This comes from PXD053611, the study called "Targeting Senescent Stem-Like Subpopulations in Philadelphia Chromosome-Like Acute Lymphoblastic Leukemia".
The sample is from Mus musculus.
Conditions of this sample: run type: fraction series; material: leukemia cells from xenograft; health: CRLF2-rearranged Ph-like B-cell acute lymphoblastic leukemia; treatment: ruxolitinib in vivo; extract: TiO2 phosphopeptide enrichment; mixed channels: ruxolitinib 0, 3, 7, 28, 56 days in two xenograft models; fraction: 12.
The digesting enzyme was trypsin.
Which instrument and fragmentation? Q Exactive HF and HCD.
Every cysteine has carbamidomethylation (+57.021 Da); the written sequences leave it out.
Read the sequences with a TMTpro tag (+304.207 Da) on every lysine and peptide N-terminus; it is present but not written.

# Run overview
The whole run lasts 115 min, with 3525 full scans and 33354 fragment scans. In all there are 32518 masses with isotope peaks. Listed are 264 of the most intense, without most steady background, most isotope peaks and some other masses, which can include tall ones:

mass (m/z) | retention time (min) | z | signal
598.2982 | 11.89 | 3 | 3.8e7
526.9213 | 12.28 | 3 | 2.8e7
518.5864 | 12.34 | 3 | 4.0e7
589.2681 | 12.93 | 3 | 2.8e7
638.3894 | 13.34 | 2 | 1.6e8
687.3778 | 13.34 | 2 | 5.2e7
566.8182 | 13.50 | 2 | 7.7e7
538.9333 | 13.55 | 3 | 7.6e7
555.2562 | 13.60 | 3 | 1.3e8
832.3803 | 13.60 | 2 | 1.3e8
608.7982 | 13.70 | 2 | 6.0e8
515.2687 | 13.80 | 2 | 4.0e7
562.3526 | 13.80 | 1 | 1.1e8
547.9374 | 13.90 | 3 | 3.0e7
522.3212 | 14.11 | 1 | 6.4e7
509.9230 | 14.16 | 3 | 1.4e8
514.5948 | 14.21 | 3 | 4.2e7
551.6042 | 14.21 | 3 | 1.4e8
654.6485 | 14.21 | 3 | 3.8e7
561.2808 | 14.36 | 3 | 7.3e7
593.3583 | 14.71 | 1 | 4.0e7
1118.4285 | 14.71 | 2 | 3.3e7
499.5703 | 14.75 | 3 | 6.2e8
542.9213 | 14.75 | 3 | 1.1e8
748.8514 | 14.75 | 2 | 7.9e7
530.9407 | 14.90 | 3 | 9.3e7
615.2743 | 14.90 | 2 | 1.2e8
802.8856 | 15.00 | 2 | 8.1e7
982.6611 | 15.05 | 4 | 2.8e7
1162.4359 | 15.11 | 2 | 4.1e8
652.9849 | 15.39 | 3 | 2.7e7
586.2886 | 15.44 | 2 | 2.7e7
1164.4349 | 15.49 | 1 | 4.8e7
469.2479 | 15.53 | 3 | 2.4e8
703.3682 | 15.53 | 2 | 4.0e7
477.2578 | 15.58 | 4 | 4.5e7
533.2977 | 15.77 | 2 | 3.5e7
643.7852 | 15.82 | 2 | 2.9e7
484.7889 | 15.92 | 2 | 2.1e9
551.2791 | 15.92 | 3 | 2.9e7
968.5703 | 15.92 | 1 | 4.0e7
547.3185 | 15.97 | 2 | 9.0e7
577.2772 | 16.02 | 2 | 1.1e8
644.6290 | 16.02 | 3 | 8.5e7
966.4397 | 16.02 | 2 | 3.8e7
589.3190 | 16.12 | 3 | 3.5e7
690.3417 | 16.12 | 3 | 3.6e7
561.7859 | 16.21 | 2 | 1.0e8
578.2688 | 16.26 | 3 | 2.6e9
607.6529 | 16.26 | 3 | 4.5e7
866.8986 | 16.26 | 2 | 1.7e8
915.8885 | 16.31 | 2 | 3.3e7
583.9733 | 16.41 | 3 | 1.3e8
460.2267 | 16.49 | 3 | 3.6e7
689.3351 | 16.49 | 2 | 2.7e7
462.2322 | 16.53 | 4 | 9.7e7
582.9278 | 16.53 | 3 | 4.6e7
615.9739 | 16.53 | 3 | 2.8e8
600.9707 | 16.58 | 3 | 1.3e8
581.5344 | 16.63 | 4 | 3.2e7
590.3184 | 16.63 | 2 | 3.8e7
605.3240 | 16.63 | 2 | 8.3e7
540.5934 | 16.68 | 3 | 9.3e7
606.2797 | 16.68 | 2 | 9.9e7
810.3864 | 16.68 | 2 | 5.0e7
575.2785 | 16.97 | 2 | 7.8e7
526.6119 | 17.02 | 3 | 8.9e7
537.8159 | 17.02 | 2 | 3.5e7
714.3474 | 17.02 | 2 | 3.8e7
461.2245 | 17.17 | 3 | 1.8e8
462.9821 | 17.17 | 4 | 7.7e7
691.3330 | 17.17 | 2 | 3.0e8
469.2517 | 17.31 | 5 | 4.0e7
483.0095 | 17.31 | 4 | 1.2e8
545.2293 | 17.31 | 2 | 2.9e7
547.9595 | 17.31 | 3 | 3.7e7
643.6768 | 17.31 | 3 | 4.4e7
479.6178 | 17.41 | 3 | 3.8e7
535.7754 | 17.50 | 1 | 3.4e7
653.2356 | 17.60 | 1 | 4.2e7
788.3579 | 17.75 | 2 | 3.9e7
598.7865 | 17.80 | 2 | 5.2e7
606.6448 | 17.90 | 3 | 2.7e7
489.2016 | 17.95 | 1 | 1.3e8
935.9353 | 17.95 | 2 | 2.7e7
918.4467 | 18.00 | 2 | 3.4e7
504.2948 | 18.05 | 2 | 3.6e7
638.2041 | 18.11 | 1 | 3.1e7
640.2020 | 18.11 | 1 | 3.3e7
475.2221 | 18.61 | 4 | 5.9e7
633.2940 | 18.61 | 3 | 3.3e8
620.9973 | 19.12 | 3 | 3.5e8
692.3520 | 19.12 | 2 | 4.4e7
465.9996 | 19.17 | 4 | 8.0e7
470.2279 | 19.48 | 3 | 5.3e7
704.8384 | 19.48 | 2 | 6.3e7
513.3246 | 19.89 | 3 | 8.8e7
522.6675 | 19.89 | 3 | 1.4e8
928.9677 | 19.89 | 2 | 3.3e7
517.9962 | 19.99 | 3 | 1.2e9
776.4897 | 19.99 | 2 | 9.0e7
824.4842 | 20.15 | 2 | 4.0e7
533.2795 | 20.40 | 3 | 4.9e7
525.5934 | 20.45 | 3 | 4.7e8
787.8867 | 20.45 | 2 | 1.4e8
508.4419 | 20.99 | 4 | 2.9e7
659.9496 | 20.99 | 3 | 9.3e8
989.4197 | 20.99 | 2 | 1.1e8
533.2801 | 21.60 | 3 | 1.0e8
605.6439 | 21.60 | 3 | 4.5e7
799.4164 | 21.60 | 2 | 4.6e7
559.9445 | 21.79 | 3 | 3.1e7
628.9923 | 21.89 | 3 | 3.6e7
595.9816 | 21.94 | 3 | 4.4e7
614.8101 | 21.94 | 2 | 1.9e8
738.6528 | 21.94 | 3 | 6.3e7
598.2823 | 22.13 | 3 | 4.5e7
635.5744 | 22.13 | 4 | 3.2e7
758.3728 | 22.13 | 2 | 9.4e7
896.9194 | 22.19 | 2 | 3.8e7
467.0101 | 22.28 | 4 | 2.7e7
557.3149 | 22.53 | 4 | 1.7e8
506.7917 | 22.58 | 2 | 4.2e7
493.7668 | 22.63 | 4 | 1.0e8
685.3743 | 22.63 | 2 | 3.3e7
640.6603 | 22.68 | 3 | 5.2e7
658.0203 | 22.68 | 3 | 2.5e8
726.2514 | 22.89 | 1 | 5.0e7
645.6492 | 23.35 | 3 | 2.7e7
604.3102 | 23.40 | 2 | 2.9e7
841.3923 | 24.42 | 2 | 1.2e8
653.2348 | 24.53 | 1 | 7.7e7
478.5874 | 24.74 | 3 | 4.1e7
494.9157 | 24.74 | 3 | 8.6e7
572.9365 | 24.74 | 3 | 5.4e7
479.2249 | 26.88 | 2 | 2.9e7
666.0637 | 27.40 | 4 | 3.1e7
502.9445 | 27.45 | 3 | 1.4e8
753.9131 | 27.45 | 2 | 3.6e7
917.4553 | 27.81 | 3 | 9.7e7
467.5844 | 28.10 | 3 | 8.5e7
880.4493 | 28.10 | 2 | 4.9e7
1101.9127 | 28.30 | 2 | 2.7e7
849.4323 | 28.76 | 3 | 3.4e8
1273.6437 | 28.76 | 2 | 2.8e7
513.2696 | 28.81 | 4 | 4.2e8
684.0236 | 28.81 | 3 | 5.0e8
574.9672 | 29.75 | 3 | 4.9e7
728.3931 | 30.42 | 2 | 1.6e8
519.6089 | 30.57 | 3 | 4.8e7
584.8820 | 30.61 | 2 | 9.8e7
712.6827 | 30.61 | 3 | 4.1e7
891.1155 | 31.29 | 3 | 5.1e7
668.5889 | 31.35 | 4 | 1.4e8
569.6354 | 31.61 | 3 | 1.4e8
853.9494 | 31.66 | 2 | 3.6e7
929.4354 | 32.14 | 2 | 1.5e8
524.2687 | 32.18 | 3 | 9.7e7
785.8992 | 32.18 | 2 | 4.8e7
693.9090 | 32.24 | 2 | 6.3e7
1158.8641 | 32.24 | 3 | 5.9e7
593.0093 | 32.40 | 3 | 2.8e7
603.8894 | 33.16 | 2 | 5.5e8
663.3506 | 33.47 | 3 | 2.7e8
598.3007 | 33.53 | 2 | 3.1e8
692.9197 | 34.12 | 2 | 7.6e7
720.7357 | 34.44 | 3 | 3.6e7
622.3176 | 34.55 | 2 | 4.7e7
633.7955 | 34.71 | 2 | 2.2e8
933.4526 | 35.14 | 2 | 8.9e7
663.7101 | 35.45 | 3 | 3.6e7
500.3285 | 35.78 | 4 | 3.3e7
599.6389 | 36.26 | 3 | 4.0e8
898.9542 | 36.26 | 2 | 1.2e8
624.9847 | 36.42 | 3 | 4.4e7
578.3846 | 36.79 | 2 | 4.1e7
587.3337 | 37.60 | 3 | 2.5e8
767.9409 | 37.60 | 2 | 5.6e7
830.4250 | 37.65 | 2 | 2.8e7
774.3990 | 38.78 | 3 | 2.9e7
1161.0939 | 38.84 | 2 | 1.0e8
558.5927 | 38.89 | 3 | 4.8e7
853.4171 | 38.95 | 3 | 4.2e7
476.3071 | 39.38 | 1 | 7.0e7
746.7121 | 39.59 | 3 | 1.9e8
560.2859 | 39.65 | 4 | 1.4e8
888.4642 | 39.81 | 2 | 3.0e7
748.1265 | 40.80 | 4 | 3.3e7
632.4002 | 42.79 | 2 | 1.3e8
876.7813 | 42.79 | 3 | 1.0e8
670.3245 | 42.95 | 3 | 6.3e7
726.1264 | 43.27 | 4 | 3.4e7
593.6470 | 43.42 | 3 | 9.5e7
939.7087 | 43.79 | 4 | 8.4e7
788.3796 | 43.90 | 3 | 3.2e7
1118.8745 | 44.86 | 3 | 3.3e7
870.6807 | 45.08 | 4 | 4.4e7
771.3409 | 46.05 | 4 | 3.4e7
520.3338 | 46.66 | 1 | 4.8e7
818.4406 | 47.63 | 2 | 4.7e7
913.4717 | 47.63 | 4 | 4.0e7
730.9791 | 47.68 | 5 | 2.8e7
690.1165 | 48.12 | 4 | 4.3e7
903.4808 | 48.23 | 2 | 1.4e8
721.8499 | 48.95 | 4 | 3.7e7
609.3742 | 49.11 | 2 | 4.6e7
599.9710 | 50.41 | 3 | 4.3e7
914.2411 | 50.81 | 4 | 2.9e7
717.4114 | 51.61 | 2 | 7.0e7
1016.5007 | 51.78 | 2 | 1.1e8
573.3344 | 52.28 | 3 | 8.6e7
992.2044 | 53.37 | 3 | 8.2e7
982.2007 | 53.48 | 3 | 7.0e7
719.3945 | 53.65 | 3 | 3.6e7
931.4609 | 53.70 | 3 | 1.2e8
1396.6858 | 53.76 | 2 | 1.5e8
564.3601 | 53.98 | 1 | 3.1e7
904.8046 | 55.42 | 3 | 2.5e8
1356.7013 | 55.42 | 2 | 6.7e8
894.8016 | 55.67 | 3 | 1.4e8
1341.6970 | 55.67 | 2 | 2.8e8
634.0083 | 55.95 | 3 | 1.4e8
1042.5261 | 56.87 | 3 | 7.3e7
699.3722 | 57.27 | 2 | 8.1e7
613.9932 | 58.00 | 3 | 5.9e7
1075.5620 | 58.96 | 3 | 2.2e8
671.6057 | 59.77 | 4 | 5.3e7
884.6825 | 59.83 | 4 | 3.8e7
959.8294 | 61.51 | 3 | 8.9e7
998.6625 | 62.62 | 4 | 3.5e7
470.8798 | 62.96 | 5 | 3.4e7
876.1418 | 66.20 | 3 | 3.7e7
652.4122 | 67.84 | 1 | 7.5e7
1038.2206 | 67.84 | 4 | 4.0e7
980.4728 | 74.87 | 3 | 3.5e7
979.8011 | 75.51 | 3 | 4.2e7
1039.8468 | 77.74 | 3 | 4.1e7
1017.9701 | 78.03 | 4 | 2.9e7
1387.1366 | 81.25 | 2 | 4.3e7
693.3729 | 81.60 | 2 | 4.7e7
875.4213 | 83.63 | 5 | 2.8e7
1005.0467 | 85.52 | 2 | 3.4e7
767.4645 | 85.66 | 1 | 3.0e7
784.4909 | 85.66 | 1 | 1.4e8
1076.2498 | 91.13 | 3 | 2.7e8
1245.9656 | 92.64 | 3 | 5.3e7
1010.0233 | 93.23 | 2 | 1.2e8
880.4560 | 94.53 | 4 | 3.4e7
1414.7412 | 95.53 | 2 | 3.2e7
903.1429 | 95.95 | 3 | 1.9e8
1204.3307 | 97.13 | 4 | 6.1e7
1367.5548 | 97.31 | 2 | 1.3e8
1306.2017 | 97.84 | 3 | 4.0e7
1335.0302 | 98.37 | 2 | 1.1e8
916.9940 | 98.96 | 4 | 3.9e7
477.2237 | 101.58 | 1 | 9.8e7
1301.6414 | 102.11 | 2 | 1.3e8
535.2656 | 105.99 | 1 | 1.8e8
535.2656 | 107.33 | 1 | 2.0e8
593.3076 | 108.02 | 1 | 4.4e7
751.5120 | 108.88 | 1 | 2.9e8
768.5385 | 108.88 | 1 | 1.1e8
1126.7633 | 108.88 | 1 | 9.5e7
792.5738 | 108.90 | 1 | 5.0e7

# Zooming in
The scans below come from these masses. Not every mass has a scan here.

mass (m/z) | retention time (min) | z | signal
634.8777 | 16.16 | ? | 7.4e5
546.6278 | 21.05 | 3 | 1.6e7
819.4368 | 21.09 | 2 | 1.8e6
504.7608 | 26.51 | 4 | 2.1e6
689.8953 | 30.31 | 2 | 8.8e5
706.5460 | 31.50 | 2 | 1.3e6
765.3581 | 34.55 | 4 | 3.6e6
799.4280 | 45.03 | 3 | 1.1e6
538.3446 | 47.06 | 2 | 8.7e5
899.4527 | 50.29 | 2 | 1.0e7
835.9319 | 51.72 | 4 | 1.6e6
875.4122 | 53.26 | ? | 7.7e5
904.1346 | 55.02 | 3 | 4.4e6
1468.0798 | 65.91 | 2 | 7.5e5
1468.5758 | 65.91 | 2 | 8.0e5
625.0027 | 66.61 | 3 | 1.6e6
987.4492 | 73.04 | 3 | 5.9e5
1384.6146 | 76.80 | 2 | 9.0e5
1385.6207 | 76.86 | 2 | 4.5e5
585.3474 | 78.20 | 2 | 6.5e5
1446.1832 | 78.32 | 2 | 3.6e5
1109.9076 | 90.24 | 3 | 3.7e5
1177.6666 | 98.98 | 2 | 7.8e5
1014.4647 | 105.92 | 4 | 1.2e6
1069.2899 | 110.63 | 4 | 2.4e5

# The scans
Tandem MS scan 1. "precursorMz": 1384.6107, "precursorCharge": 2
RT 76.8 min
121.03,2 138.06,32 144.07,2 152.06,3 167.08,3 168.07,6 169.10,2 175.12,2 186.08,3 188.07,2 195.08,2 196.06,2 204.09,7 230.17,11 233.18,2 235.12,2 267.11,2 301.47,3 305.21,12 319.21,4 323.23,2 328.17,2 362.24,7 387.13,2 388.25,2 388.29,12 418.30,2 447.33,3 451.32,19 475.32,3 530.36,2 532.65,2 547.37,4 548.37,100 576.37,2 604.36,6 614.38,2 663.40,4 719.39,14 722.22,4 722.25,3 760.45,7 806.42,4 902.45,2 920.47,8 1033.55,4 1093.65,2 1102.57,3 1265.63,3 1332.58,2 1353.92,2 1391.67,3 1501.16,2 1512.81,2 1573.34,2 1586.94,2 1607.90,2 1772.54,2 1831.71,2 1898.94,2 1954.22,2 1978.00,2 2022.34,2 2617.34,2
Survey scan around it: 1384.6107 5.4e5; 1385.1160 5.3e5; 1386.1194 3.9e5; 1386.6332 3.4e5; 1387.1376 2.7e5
Peptide: GLEDSNIS[Phospho]YGS[Phospho]YEEPDPK - tentative; or GLEDSNIS[Phospho]YGSY[Phospho]EEPDPK - speculative; or GLEDSNISYGS[Phospho]Y[Phospho]EEPDPK - speculative
The peaks do not settle the modification site.
Fragments explained for the leading candidate: y1 (451.32), y2 (548.37), y3 (663.40), y4 (760.45), b1 (362.24), b2 (475.32), b3 (604.36), b4 (719.39), b5 (806.42), b6 (920.47), b7 (1033.55), y2-H2O (530.36), b6-H2O (902.45), b8-H3PO4 (1102.57), b9-H3PO4 (1265.63), a2 (447.33), a3 (576.37), intact tag (305.21)

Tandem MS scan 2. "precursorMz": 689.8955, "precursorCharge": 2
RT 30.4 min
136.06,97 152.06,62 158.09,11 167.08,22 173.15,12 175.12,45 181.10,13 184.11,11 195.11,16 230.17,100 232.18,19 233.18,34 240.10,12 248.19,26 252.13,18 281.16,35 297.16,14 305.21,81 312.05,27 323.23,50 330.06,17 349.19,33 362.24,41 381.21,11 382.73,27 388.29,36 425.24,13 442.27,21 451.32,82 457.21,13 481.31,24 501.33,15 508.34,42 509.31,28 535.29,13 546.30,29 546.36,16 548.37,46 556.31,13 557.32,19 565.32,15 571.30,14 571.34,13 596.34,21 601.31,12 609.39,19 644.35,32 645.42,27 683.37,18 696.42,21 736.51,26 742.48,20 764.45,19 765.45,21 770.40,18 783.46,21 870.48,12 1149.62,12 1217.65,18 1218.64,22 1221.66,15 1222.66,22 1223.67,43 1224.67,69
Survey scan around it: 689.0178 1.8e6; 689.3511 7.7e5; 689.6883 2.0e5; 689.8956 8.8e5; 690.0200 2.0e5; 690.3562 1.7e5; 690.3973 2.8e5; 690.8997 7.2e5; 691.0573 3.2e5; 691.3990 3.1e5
Peptide: GFSSSTGK - firm
Peaks accounted for: y1 (451.32), y2 (508.34), y3 (609.39), y4 (696.42), y5 (783.46), y6 (870.48), b1 (362.24), b2 (509.31), b3 (596.34), b4 (683.37), b5 (770.40), a2 (481.31), intact tag (305.21)

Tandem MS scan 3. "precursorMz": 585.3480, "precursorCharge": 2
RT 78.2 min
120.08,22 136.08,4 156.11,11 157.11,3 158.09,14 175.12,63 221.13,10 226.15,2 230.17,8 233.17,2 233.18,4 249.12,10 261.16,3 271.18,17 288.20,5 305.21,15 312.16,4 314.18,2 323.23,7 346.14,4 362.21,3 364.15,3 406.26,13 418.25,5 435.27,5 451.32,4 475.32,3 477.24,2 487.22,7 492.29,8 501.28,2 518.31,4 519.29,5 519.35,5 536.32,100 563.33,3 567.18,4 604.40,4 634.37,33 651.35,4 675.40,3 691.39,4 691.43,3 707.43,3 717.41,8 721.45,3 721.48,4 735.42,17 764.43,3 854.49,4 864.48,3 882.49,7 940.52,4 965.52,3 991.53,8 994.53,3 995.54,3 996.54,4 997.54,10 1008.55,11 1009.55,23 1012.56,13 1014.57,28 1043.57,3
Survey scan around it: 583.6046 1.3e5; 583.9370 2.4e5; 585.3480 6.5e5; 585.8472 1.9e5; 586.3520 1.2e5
Peptide: TLDTFLR - firm
Peaks accounted for: y1 (175.12), y2 (288.20), y3 (435.27), y4 (536.32), y5 (651.35), y6 (764.43), b1 (406.26), b2 (519.35), b3 (634.37), b4 (735.42), b5 (882.49), y1-H2O (157.11), y1-NH3 (158.09), y2-NH3 (271.18), y3-NH3 (418.25), y4-H2O (518.31), y4-NH3 (519.29), b4-H2O (717.41), b5-H2O (864.48), a4 (707.43), a5 (854.49), internal TF-CO (221.13), internal FL-CO (233.17), internal TF (249.12), internal FL (261.16), internal DTF-H2O (346.14), internal TFL (362.21), internal DTF (364.15), internal LDTF (477.24), imm F (120.08), intact tag (305.21)

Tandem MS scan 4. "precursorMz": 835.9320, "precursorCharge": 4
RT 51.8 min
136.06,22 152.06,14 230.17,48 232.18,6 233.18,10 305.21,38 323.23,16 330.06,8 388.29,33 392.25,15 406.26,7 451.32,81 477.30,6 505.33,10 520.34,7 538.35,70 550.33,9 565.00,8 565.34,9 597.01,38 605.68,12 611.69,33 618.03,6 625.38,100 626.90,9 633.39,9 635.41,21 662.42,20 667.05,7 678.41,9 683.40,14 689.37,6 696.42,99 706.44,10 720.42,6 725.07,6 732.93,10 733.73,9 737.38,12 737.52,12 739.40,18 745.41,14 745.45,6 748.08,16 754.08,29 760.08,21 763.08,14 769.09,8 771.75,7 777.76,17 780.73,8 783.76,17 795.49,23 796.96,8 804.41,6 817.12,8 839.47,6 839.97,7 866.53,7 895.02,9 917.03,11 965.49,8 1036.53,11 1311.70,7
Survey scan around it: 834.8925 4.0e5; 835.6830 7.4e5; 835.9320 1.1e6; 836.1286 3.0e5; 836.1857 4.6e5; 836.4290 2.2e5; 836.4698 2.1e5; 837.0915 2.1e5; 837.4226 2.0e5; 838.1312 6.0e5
Peptide: SIQSVKTS[Phospho]RDAS[Phospho]PSSSSAVASSK picked at isotope +1 - speculative; or SIQSVKT[Phospho]SRDAS[Phospho]PSSSSAVASSK picked at isotope +1 - speculative; or SIQSVKTSRDAS[Phospho]PS[Phospho]SSSAVASSK picked at isotope +1 - speculative; or SIQSVKTSRDAS[Phospho]PSS[Phospho]SSAVASSK picked at isotope +1 - speculative
The peaks do not settle the modification site.
Fragments explained for the leading candidate: y1 (451.32), y2 (538.35), y3 (625.38), y4 (696.42), y5 (795.49), y6 (866.53), y11 (1311.70), b1 (392.25), b2 (505.33), b3 (633.39), b4 (720.42), y2-H2O (520.34), y4-H2O (678.41), intact tag (305.21)

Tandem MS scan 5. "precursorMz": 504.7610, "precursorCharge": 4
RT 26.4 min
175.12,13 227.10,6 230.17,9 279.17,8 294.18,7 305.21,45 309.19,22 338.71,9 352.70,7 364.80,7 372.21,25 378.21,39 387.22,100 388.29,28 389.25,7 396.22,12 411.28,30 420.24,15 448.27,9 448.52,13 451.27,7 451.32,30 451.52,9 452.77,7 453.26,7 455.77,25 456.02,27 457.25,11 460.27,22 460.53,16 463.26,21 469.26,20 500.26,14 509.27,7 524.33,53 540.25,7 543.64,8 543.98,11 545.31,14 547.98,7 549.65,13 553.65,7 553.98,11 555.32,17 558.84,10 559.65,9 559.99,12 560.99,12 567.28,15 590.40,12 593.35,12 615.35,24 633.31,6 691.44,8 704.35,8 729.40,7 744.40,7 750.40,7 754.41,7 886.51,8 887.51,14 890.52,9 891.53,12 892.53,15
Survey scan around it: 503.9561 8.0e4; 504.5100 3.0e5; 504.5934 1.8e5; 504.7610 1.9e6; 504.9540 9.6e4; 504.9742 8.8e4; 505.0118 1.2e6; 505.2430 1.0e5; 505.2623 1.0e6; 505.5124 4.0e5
Peptide: SS[Phospho]RSS[Phospho]PELTRK - tentative; or S[Phospho]SRSS[Phospho]PELTRK - speculative; or SSRS[Phospho]S[Phospho]PELTRK - speculative
The peaks do not settle the modification site.
Fragments explained for the leading candidate: y1 (451.32), y4 2+ (411.28), y6 2+ (524.33), y9 2+ (729.40), y2-NH3 (590.40), y3-NH3 (691.44), y7-H3PO4 2+ (558.84), b3-H3PO4 2+ (309.19), b4-H3PO4 2+ (352.70), parent-H2O 4+ (500.26), intact tag (305.21)

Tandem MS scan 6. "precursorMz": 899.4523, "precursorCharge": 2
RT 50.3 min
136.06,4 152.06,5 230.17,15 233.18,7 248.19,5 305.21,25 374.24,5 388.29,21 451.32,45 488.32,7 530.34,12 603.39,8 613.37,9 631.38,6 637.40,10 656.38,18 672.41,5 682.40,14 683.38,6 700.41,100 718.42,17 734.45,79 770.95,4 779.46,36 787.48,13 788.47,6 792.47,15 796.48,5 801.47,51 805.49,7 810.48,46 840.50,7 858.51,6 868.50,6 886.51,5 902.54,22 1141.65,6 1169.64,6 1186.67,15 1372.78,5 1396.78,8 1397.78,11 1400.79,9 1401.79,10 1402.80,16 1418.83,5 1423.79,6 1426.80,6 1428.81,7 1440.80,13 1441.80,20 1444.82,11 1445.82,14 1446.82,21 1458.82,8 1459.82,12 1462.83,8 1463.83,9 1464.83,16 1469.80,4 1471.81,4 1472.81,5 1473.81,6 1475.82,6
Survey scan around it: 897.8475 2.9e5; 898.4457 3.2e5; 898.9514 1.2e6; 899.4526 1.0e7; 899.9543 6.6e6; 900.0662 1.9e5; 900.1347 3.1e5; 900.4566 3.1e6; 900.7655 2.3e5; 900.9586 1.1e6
Peptide: S[Phospho]RTS[Phospho]PAPWK - good; or SRT[Phospho]S[Phospho]PAPWK - speculative
The peaks do not settle the modification site.
Fragments explained for the leading candidate: y1 (451.32), y2 (637.40), y3 (734.45), y4 (805.49), y5 (902.54), y4-H2O (787.48), y4-NH3 (788.47), b2-H3PO4 (530.34), b3-H3PO4 (631.38), intact tag (305.21)

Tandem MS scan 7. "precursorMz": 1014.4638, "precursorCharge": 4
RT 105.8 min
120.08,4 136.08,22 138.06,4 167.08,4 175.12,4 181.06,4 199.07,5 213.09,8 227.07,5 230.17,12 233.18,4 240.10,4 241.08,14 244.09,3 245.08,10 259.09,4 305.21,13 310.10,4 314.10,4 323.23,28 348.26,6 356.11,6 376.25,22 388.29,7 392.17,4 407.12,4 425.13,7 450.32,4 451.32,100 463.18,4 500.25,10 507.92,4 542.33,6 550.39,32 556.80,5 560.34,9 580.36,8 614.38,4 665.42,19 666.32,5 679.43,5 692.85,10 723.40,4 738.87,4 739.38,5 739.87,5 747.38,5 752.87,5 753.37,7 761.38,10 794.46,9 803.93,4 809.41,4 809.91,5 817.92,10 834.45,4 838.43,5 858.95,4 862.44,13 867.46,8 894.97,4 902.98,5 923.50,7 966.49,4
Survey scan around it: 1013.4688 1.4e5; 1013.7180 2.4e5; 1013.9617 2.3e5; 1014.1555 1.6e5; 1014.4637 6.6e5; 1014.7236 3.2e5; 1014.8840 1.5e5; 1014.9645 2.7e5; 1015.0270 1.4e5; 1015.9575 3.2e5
Peptide: CGSGPVHISGQHLVAVEEDAES[Phospho]EDEDEEDVK - good
Peaks accounted for: y1 (451.32), y2 (550.39), y3 (665.42), y4 (794.46), y5 (923.50), b4 (666.32), b6 (862.44), b7 2+ (500.25), b8 2+ (556.80), b11 2+ (692.85), b12 2+ (761.38), b12 3+ (507.92), b13 2+ (817.92), b14 2+ (867.46), b15 2+ (902.98), b12-NH3 2+ (752.87), b13-NH3 2+ (809.41), b14-NH3 2+ (858.95), a6 (834.45), internal ED-H2O (227.07), internal EE-H2O (241.08), internal ED (245.08), internal EE (259.09), intact tag (305.21), b12-NH3 2+ 13C (753.37), b13-NH3 2+ 13C (809.91)

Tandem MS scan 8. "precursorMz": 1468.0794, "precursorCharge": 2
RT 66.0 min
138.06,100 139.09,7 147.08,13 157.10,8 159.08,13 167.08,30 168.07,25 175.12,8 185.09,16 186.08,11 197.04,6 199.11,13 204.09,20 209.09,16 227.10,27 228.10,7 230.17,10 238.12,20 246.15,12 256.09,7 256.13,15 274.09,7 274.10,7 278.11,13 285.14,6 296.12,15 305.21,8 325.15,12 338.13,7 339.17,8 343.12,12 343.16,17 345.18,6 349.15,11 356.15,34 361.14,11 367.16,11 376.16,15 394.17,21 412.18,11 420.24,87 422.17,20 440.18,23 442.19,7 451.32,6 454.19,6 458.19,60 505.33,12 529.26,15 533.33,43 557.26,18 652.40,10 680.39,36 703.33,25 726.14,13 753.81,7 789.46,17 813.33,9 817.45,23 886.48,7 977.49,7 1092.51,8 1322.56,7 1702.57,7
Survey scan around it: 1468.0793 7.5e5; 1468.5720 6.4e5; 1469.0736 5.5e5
Peptide: DIFHCDDDSDEGS[Phospho]PEEPSASDVQ - tentative; or DIFHCDDDS[Phospho]DEGSPEEPSASDVQ - tentative
The peaks do not settle the modification site.
Fragments explained for the leading candidate: y1 (147.08), y2 (246.15), y7 (703.33), b1 (420.24), b2 (533.33), b3 (680.39), b4 (817.45), b5 (977.49), b6 (1092.51), b8 (1322.56), y3-H2O (343.16), a2 (505.33), a3 (652.40), a4 (789.46), internal PSA-H2O (238.12), internal ASD-H2O (256.09), internal PSA (256.13), internal ASD (274.10), internal PEE-H2O (338.13), internal PEE (356.15), internal SASD (361.14), internal PSASD (458.19), internal PSASDV (557.26), intact tag (305.21)

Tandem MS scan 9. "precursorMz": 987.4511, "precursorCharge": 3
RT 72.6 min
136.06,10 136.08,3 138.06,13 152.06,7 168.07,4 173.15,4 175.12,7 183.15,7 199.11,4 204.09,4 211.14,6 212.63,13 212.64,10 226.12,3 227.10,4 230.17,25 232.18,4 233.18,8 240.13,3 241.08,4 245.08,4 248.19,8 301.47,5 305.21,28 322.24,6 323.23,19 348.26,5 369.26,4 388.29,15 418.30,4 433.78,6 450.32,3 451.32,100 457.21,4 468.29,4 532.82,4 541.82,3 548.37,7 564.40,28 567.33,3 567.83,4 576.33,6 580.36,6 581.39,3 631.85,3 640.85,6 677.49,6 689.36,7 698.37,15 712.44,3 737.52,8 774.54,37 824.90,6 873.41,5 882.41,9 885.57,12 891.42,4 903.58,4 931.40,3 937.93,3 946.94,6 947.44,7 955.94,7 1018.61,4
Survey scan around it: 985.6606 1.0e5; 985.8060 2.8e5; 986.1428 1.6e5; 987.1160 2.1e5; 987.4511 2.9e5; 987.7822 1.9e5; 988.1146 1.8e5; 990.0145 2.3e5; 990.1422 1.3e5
Peptide: KES[Phospho]ESEDS[Phospho]S[Phospho]DDEPLIK - good; or KESES[Phospho]EDS[Phospho]S[Phospho]DDEPLIK - speculative
The peaks do not settle the modification site.
Fragments explained for the leading candidate: y1 (451.32), y2 (564.40), y3 (677.49), y4 (774.54), y5 (903.58), y6 (1018.61), y7 2+ (567.33), b1 (737.52), b1 2+ (369.26), b2 2+ (433.78), y5-H2O (885.57), b3-H3PO4 2+ (468.29), b4-H3PO4 2+ (532.82), b5-H3PO4 2+ (576.33), b6-H3PO4 2+ (640.85), b7-H3PO4 2+ (698.37), internal PL-CO (183.15), internal EP-CO (199.11), internal PL (211.14), internal EP (227.10), internal ED (245.08), intact tag (305.21), y7 2+ 13C (567.83)

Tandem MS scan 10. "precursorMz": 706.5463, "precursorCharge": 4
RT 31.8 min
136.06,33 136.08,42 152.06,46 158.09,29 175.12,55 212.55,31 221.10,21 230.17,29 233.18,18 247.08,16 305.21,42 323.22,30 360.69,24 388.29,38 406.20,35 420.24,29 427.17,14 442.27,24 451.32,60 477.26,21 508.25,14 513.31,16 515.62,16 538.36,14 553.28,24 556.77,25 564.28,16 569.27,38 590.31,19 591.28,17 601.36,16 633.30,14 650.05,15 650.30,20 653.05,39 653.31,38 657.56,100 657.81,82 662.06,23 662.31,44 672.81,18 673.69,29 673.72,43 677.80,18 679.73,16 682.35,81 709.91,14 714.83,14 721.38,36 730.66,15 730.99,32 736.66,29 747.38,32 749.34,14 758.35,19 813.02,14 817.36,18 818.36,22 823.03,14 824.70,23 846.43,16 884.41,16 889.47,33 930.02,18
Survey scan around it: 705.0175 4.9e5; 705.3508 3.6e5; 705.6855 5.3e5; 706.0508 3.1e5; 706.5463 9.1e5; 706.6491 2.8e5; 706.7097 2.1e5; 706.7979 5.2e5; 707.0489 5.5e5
Peptide: DGYGGSRDS[Phospho]YSS[Phospho]SRSDLYSSGR - tentative; or DGYGGSRDS[Phospho]YS[Phospho]SSRSDLYSSGR - speculative; or DGYGGSRDS[Phospho]YSSS[Phospho]RSDLYSSGR - speculative; or DGYGGS[Phospho]RDSYSS[Phospho]SRSDLYSSGR - speculative
The peaks do not settle the modification site.
Fragments explained for the leading candidate: y1 (175.12), y4 (406.20), y5 (569.27), y6 (682.35), y8 (884.41), y10 2+ (564.28), b1 (420.24), b2 (477.26), b8 2+ (556.77), y1-NH3 (158.09), b9-H3PO4 2+ (591.28), b10-H3PO4 2+ (672.81), imm Y (136.08), intact tag (305.21)

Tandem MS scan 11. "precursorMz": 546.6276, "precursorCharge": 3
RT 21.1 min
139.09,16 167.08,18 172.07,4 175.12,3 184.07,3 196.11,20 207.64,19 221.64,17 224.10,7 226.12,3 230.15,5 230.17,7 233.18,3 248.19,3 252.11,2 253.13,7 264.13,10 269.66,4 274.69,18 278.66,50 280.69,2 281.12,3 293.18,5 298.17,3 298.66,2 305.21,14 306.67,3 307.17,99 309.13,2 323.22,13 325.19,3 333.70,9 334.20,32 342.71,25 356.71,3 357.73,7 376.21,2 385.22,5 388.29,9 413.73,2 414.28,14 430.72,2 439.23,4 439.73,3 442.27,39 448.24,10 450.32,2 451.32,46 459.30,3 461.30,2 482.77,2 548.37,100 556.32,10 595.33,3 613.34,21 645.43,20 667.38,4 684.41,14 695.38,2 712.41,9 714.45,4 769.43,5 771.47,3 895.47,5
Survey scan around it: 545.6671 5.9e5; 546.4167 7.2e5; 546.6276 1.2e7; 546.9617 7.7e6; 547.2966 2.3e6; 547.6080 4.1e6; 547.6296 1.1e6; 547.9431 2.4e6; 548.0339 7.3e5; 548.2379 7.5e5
Peptide: HNGVGGS[Phospho]PPK - firm
Peaks accounted for: y1 (451.32), y2 (548.37), y2 2+ (274.69), y3 (645.43), y3 2+ (323.22), b1 (442.27), b1 2+ (221.64), b2 (556.32), b2 2+ (278.66), b3 (613.34), b3 2+ (307.17), b4 (712.41), b4 2+ (356.71), b5 (769.43), b5 2+ (385.22), b6 2+ (413.73), y4-H3PO4 (714.45), y4-H3PO4 2+ (357.73), y5-H3PO4 (771.47), b2-H2O 2+ (269.66), b3-H2O (595.33), b3-H2O 2+ (298.17), b3-NH3 2+ (298.66), b4-NH3 (695.38), b5-H2O 2+ (376.21), b7-H3PO4 (895.47), b7-H3PO4 2+ (448.24), a1 (414.28), a4 (684.41), internal NG (172.07), intact tag (305.21)

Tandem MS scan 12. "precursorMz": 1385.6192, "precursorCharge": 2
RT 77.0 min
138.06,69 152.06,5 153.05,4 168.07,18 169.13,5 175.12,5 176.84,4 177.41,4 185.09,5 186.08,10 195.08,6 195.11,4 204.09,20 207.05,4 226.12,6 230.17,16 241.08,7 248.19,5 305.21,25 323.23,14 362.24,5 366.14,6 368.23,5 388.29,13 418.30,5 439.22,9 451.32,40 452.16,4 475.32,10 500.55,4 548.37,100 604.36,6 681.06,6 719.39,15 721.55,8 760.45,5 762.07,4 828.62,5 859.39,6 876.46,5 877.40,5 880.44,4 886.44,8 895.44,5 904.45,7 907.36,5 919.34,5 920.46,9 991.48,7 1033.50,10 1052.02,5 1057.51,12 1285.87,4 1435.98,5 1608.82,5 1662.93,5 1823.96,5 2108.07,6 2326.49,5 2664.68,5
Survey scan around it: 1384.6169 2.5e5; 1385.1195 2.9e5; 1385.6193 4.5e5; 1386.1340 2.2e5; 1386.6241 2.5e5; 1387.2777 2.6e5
Peptide: GLEDSNIS[Phospho]Y[Phospho]GSYEEPDPK picked at isotope +2 - speculative; or GLEDSNIS[Phospho]YGS[Phospho]YEEPDPK picked at isotope +2 - speculative; or GLEDSNISY[Phospho]GS[Phospho]YEEPDPK picked at isotope +2 - speculative; or GLEDSNISY[Phospho]GSY[Phospho]EEPDPK picked at isotope +2 - speculative
The peaks do not settle the modification site.
Fragments explained for the leading candidate: y1 (451.32), y2 (548.37), y4 (760.45), b1 (362.24), b2 (475.32), b3 (604.36), b4 (719.39), b6 (920.46), intact tag (305.21)

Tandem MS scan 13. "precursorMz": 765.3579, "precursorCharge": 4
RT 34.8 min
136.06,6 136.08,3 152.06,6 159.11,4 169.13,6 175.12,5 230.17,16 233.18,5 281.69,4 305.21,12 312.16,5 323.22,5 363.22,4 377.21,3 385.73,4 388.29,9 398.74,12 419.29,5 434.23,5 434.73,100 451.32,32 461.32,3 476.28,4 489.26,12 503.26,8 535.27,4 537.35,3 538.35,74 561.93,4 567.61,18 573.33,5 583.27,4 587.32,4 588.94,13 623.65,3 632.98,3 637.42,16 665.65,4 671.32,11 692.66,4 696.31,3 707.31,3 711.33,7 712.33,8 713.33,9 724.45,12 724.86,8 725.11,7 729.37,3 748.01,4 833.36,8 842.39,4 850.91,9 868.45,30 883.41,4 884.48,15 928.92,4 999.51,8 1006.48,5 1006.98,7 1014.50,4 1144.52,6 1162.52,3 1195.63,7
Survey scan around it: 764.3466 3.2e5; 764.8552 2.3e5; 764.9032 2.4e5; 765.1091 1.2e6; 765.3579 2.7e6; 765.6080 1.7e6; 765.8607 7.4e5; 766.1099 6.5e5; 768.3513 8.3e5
Peptide: REYDHM[Oxidation]NGSRES[Phospho]PVDCSVSK picked at isotope +1 - fair; or REYDHM[Oxidation]NGS[Phospho]RESPVDCSVSK picked at isotope +1 - speculative; or REYDHM[Oxidation]N[Deamidated]GS[Phospho]RESPVDCSVSK - speculative
Fragments explained for the leading candidate: y1 (451.32), y2 (538.35), y3 (637.42), y4 (724.45), y5 (884.48), y6 (999.51), y8 (1195.63), b1 (461.32), b3 2+ (377.21), b4 (868.45), b4 2+ (434.73), b5 2+ (503.26), b2-NH3 (573.33), internal PVD (312.16), imm Y (136.08), intact tag (305.21)

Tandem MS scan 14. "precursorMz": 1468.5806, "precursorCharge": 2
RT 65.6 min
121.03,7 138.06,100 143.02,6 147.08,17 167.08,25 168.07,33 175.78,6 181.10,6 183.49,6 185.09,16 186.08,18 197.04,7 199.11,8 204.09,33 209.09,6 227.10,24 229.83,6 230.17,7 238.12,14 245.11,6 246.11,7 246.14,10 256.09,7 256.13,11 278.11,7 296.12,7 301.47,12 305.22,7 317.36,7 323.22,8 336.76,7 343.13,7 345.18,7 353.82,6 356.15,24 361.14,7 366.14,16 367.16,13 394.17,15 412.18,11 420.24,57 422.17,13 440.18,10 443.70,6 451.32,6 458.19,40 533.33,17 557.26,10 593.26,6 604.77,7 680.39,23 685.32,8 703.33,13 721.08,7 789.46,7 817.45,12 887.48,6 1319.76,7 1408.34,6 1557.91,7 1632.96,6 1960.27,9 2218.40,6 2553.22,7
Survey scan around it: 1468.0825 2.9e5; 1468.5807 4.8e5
Peptide: DIFHCDDDSDEGS[Phospho]PEEPSASDVQ picked at isotope +1 - fair; or DIFHCDDDS[Phospho]DEGSPEEPSASDVQ picked at isotope +1 - speculative
The peaks do not settle the modification site.
Fragments explained for the leading candidate: y1 (147.08), y2 (246.14), y7 (703.33), b1 (420.24), b2 (533.33), b3 (680.39), b4 (817.45), y7-H2O (685.32), a4 (789.46), intact tag (305.22)

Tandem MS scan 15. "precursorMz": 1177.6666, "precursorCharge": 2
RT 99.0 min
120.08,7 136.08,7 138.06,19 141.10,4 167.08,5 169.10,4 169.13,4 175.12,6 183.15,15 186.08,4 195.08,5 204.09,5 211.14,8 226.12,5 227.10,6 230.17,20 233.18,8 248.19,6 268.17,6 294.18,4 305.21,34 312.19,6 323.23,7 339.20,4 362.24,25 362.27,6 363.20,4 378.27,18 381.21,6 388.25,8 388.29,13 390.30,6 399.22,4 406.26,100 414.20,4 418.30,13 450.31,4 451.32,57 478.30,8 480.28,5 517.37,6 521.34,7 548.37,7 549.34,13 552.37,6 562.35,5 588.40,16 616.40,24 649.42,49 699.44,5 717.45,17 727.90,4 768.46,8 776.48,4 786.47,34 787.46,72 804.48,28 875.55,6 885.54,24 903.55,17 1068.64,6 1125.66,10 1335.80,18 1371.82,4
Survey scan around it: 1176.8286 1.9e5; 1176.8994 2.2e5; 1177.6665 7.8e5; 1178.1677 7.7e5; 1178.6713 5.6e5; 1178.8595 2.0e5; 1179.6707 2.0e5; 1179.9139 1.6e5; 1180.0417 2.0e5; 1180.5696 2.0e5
Peptide: TPITSVPLGPLASS[Phospho]PTK - fair; or TPITSVPLGPLAS[Phospho]SPTK - speculative
The peaks do not settle the modification site.
Fragments explained for the leading candidate: y1 (451.32), y2 (552.37), y3 (649.42), b1 (406.26), b3 (616.40), b4 (717.45), b5 (804.48), b6 (903.55), b4-H2O (699.44), b5-H2O (786.47), b6-H2O (885.54), a1 (378.27), a3 (588.40), a5 (776.48), a6 (875.55), internal PI-CO (183.15), internal PI (211.14), internal PLG (268.17), internal PIT-H2O (294.18), internal PIT (312.19), internal GPLA (339.20), internal PITS (399.22), internal PLGPL (478.30), internal PLGPLA (549.34), intact tag (305.21)

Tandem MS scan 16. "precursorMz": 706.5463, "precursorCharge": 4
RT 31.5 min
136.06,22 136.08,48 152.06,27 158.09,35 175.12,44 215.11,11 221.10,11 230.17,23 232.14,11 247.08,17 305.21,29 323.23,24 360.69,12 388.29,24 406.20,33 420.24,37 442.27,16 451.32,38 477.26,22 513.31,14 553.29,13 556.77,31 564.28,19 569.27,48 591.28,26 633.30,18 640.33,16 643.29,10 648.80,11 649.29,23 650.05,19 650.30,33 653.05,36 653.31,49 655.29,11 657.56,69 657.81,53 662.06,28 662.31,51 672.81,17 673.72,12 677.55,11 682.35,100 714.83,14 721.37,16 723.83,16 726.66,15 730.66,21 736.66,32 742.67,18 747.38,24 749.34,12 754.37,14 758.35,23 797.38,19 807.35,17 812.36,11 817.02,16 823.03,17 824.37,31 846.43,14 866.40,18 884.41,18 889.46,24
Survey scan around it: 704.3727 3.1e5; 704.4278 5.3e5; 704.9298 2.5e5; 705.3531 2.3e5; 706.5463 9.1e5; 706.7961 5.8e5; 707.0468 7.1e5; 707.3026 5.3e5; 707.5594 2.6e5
Peptide: DGYGGSRDS[Phospho]YSS[Phospho]SRSDLYSSGR - tentative; or DGYGGSRDS[Phospho]YS[Phospho]SSRSDLYSSGR - speculative; or DGYGGSRDS[Phospho]YSSS[Phospho]RSDLYSSGR - speculative; or DGYGGSRDS[Phospho]YSSSRS[Phospho]DLYSSGR - speculative
The peaks do not settle the modification site.
Fragments explained for the leading candidate: y1 (175.12), y2 (232.14), y4 (406.20), y5 (569.27), y6 (682.35), y7 (797.38), y8 (884.41), y10 2+ (564.28), b1 (420.24), b2 (477.26), b3 (640.33), b5 (754.37), b8 2+ (556.77), y1-NH3 (158.09), y2-NH3 (215.11), y8-H2O (866.40), y13-H3PO4 2+ (723.83), b9-H3PO4 2+ (591.28), b10-H3PO4 2+ (672.81), imm Y (136.08), intact tag (305.21)

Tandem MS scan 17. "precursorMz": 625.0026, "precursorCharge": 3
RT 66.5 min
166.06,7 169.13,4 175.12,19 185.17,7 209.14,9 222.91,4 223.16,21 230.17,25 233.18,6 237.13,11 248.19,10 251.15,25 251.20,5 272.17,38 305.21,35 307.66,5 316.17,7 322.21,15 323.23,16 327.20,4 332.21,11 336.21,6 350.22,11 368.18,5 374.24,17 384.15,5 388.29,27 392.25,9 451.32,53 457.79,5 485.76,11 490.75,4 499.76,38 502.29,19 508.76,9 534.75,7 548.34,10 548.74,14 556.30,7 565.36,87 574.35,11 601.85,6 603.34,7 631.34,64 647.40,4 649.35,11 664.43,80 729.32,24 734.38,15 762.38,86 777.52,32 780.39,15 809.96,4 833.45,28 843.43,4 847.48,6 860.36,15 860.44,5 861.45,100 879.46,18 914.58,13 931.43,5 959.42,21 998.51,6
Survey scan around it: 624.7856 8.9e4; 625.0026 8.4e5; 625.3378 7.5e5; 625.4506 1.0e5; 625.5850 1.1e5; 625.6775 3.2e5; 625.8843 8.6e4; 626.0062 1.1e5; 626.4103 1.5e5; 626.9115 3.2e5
Peptide: S[Phospho]QEMVHLVNK - firm
Peaks accounted for: y1 (451.32), y2 (565.36), y3 (664.43), y4 (777.52), y5 (914.58), y5 2+ (457.79), b3 (729.32), b4 (860.36), b5 (959.42), b6 2+ (548.74), y2-NH3 (548.34), y3-NH3 (647.40), b2-H3PO4 (502.29), b3-H3PO4 (631.34), b4-H3PO4 (762.38), b5-H3PO4 (861.45), b6-H3PO4 (998.51), b6-H3PO4 2+ (499.76), b7-H3PO4 2+ (556.30), a5 (931.43), internal VH-CO (209.14), internal HL-CO (223.16), internal VH (237.13), internal HL (251.15), internal LVN (327.20), internal VHL (350.22), internal MVH (368.18), intact tag (305.21)

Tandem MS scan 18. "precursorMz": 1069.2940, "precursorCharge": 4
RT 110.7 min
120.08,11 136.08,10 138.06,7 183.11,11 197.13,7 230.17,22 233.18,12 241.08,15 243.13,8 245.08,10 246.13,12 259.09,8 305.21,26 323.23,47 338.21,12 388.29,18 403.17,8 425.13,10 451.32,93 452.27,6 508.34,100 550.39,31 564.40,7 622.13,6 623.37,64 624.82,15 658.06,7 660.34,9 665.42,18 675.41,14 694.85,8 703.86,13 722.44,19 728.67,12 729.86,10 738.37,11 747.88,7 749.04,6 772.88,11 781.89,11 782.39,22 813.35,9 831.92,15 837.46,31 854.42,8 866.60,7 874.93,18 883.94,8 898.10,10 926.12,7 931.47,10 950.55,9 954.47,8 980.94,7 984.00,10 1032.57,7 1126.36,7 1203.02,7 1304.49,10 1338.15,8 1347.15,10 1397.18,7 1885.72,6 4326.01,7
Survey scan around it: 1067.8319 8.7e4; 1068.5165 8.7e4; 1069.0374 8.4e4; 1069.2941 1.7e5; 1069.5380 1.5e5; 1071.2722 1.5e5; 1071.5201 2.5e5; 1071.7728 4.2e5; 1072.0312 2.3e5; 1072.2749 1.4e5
Peptide: RVDVEESEASSSVSISHSASATGNVCIEEIDVDGK picked at isotope +2 - fair; or RVDVEESEASSSVSISHSASATGN[Deamidated]VCIEEIDVDGK picked at isotope +1 - speculative
Deamidation and a 13C precursor both add about 1 Da.
Fragments explained for the leading candidate: y1 (451.32), y2 (508.34), y3 (623.37), y4 (722.44), y5 (837.46), y6 (950.55), b3 (675.41), b3 2+ (338.21), b5 2+ (452.27), b6 (1032.57), b8 2+ (624.82), b9 2+ (660.34), b10 2+ (703.86), b14 2+ (883.94), b16 2+ (984.00), b24 3+ (898.10), b10-H2O 2+ (694.85), b11-H2O 2+ (738.37), b12-H2O 2+ (781.89), b14-H2O 2+ (874.93), b15-H2O 2+ (931.47), b24-NH3 2+ (1338.15), internal EE-H2O (241.08), internal IE (243.13), internal EE (259.09), internal CIE (403.17), intact tag (305.21), b12-H2O 2+ 13C (782.39)

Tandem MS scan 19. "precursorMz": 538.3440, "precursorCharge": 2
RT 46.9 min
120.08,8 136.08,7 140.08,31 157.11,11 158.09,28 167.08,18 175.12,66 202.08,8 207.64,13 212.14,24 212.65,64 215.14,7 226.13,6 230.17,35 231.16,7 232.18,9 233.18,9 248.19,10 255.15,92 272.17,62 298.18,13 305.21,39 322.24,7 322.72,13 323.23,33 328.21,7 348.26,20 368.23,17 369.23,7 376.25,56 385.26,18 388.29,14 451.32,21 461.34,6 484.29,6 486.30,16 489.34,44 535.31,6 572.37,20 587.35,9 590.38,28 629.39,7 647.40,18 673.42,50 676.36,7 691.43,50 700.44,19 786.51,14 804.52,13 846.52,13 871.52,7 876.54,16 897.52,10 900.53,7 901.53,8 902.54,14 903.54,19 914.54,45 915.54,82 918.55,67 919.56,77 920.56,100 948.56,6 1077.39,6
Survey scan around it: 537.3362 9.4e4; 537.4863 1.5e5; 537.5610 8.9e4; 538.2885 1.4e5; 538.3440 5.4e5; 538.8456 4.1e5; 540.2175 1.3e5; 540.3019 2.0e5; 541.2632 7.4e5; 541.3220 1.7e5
Peptide: AITTLPR - firm
Peaks accounted for: y1 (175.12), y2 (272.17), y3 (385.26), y4 (486.30), y5 (587.35), y6 (700.44), b1 (376.25), b2 (489.34), b3 (590.38), b4 (691.43), b5 (804.52), y1-H2O (157.11), y1-NH3 (158.09), y2-NH3 (255.15), y3-NH3 (368.23), b3-H2O (572.37), b4-H2O (673.42), b5-H2O (786.51), a1 (348.26), a2 (461.34), intact tag (305.21)

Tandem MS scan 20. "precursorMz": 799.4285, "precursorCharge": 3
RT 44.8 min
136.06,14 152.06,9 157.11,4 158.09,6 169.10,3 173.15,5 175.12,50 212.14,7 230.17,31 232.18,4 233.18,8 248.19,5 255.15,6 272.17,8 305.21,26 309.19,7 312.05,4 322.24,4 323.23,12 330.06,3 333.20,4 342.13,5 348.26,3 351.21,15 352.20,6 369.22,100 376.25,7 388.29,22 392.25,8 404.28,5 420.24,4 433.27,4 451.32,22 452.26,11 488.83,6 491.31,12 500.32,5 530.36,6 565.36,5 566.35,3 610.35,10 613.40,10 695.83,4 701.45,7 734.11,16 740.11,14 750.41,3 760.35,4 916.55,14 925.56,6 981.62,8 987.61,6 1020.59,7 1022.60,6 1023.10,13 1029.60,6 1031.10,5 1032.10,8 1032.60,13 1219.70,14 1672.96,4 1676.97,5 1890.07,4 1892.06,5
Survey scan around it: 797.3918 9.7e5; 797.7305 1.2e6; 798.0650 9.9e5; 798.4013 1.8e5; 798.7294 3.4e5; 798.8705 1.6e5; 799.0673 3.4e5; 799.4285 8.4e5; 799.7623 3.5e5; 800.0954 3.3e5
Peptide: SYKYS[Phospho]PKT[Phospho]PPR - firm
Peaks accounted for: y1 (175.12), y2 (272.17), y3 (369.22), b1 (392.25), b3 (987.61), y1-H2O (157.11), y1-NH3 (158.09), y2-NH3 (255.15), y3-H2O (351.21), y3-NH3 (352.20), y4-H3PO4 (452.26), y6-H3PO4 (981.62), y6-H3PO4 2+ (491.31), b5-H3PO4 (1219.70), b5-H3PO4 2+ (610.35), intact tag (305.21)

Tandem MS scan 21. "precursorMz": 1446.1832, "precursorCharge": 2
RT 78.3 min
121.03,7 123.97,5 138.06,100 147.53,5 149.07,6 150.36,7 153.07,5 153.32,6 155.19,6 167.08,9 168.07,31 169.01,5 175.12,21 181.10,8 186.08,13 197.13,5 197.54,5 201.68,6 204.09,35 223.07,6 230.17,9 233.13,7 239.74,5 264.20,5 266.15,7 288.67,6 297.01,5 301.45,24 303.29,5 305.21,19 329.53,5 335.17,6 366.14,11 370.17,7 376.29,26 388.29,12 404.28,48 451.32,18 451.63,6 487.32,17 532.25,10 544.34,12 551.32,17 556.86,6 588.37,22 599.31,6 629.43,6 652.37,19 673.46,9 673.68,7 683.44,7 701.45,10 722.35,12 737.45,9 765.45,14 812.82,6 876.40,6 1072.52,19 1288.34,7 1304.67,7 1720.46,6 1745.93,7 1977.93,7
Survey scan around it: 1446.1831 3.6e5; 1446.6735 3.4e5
Peptide: VM[Oxidation]TIPYQPM[Oxidation]PASS[Phospho]PVICAGGQDR - tentative; or VM[Oxidation]TIPY[Phospho]QPM[Oxidation]PASSPVICAGGQDR - speculative; or VM[Oxidation]TIPYQPM[Oxidation]PAS[Phospho]SPVICAGGQDR - speculative
The peaks do not settle the modification site.
Fragments explained for the leading candidate: y1 (175.12), y5 (532.25), y8 (876.40), y10 (1072.52), b1 (404.28), b2 (551.32), b3 (652.37), b4 (765.45), b2-CH4SO (487.32), b3-CH4SO (588.37), b4-CH4SO (701.45), a1 (376.29), a4 (737.45), intact tag (305.21)

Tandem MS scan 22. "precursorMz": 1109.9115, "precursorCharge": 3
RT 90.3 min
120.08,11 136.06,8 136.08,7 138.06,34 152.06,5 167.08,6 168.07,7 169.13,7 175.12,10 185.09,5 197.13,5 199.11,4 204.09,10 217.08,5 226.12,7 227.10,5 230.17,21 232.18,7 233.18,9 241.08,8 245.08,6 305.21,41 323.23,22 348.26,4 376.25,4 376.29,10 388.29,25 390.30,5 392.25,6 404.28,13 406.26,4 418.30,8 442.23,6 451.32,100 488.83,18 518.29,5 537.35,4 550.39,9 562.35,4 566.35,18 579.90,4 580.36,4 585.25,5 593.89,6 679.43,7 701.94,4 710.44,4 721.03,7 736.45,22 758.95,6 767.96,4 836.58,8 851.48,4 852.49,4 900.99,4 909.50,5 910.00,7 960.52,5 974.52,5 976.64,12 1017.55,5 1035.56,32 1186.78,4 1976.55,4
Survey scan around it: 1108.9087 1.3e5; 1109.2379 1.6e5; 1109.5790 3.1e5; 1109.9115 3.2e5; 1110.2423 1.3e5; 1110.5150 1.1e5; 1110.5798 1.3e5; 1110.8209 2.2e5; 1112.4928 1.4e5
Peptide: VKAS[Phospho]PITNDGEDEFVPSDGLDK picked at isotope +2 - good
Peaks accounted for: y1 (451.32), y2 (566.35), y3 (679.43), y4 (736.45), y5 (851.48), y7 (1035.56), y7 2+ (518.29), b1 (404.28), b2 (836.58), y7-H2O (1017.55), b4-H3PO4 (976.64), b4-H3PO4 2+ (488.83), b5-H3PO4 2+ (537.35), b6-H3PO4 (1186.78), b6-H3PO4 2+ (593.89), b9-H3PO4 2+ (758.95), b12-H3PO4 2+ (909.50), a1 (376.29), internal PS-H2O (167.08), internal VP-CO (169.13), internal PS (185.09), internal VP (197.13), internal ED-CO (217.08), internal ED (245.08), internal PSDGLD (585.25), imm F (120.08), intact tag (305.21), y5 13C (852.49), b12-H3PO4 2+ 13C (910.00)

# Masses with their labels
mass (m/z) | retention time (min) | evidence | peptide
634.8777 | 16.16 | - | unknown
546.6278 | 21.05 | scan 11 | HNGVGGS[Phospho]PPK
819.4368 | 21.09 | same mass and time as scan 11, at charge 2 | HNGVGGS[Phospho]PPK
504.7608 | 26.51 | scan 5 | SS[Phospho]RSS[Phospho]PELTRK (site uncertain)
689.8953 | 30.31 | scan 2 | GFSSSTGK
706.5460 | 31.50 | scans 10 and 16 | DGYGGSRDS[Phospho]YSS[Phospho]SRSDLYSSGR (site uncertain)
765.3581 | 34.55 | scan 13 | REYDHM[Oxidation]NGSRES[Phospho]PVDCSVSK picked at isotope +1 (modification uncertain)
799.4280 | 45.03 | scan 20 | SYKYS[Phospho]PKT[Phospho]PPR
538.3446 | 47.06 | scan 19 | AITTLPR
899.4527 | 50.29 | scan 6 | S[Phospho]RTS[Phospho]PAPWK (site uncertain)
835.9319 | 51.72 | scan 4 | SIQSVKTS[Phospho]RDAS[Phospho]PSSSSAVASSK picked at isotope +1 (only a guess)
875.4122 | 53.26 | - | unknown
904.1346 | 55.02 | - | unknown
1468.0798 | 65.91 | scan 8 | DIFHCDDDSDEGS[Phospho]PEEPSASDVQ (site uncertain)
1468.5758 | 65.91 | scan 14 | DIFHCDDDSDEGS[Phospho]PEEPSASDVQ picked at isotope +1 (site uncertain)
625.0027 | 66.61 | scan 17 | S[Phospho]QEMVHLVNK
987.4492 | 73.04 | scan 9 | KES[Phospho]ESEDS[Phospho]S[Phospho]DDEPLIK (site uncertain)
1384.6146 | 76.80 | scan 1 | GLEDSNIS[Phospho]YGS[Phospho]YEEPDPK (site uncertain)
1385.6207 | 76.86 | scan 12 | GLEDSNIS[Phospho]Y[Phospho]GSYEEPDPK picked at isotope +2 (only a guess)
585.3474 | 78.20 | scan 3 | TLDTFLR
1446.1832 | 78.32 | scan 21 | VM[Oxidation]TIPYQPM[Oxidation]PASS[Phospho]PVICAGGQDR (site uncertain)
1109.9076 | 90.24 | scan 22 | VKAS[Phospho]PITNDGEDEFVPSDGLDK picked at isotope +2
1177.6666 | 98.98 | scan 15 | TPITSVPLGPLASS[Phospho]PTK (site uncertain)
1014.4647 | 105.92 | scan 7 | CGSGPVHISGQHLVAVEEDAES[Phospho]EDEDEEDVK
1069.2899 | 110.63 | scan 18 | RVDVEESEASSSVSISHSASATGNVCIEEIDVDGK picked at isotope +2 (uncertain)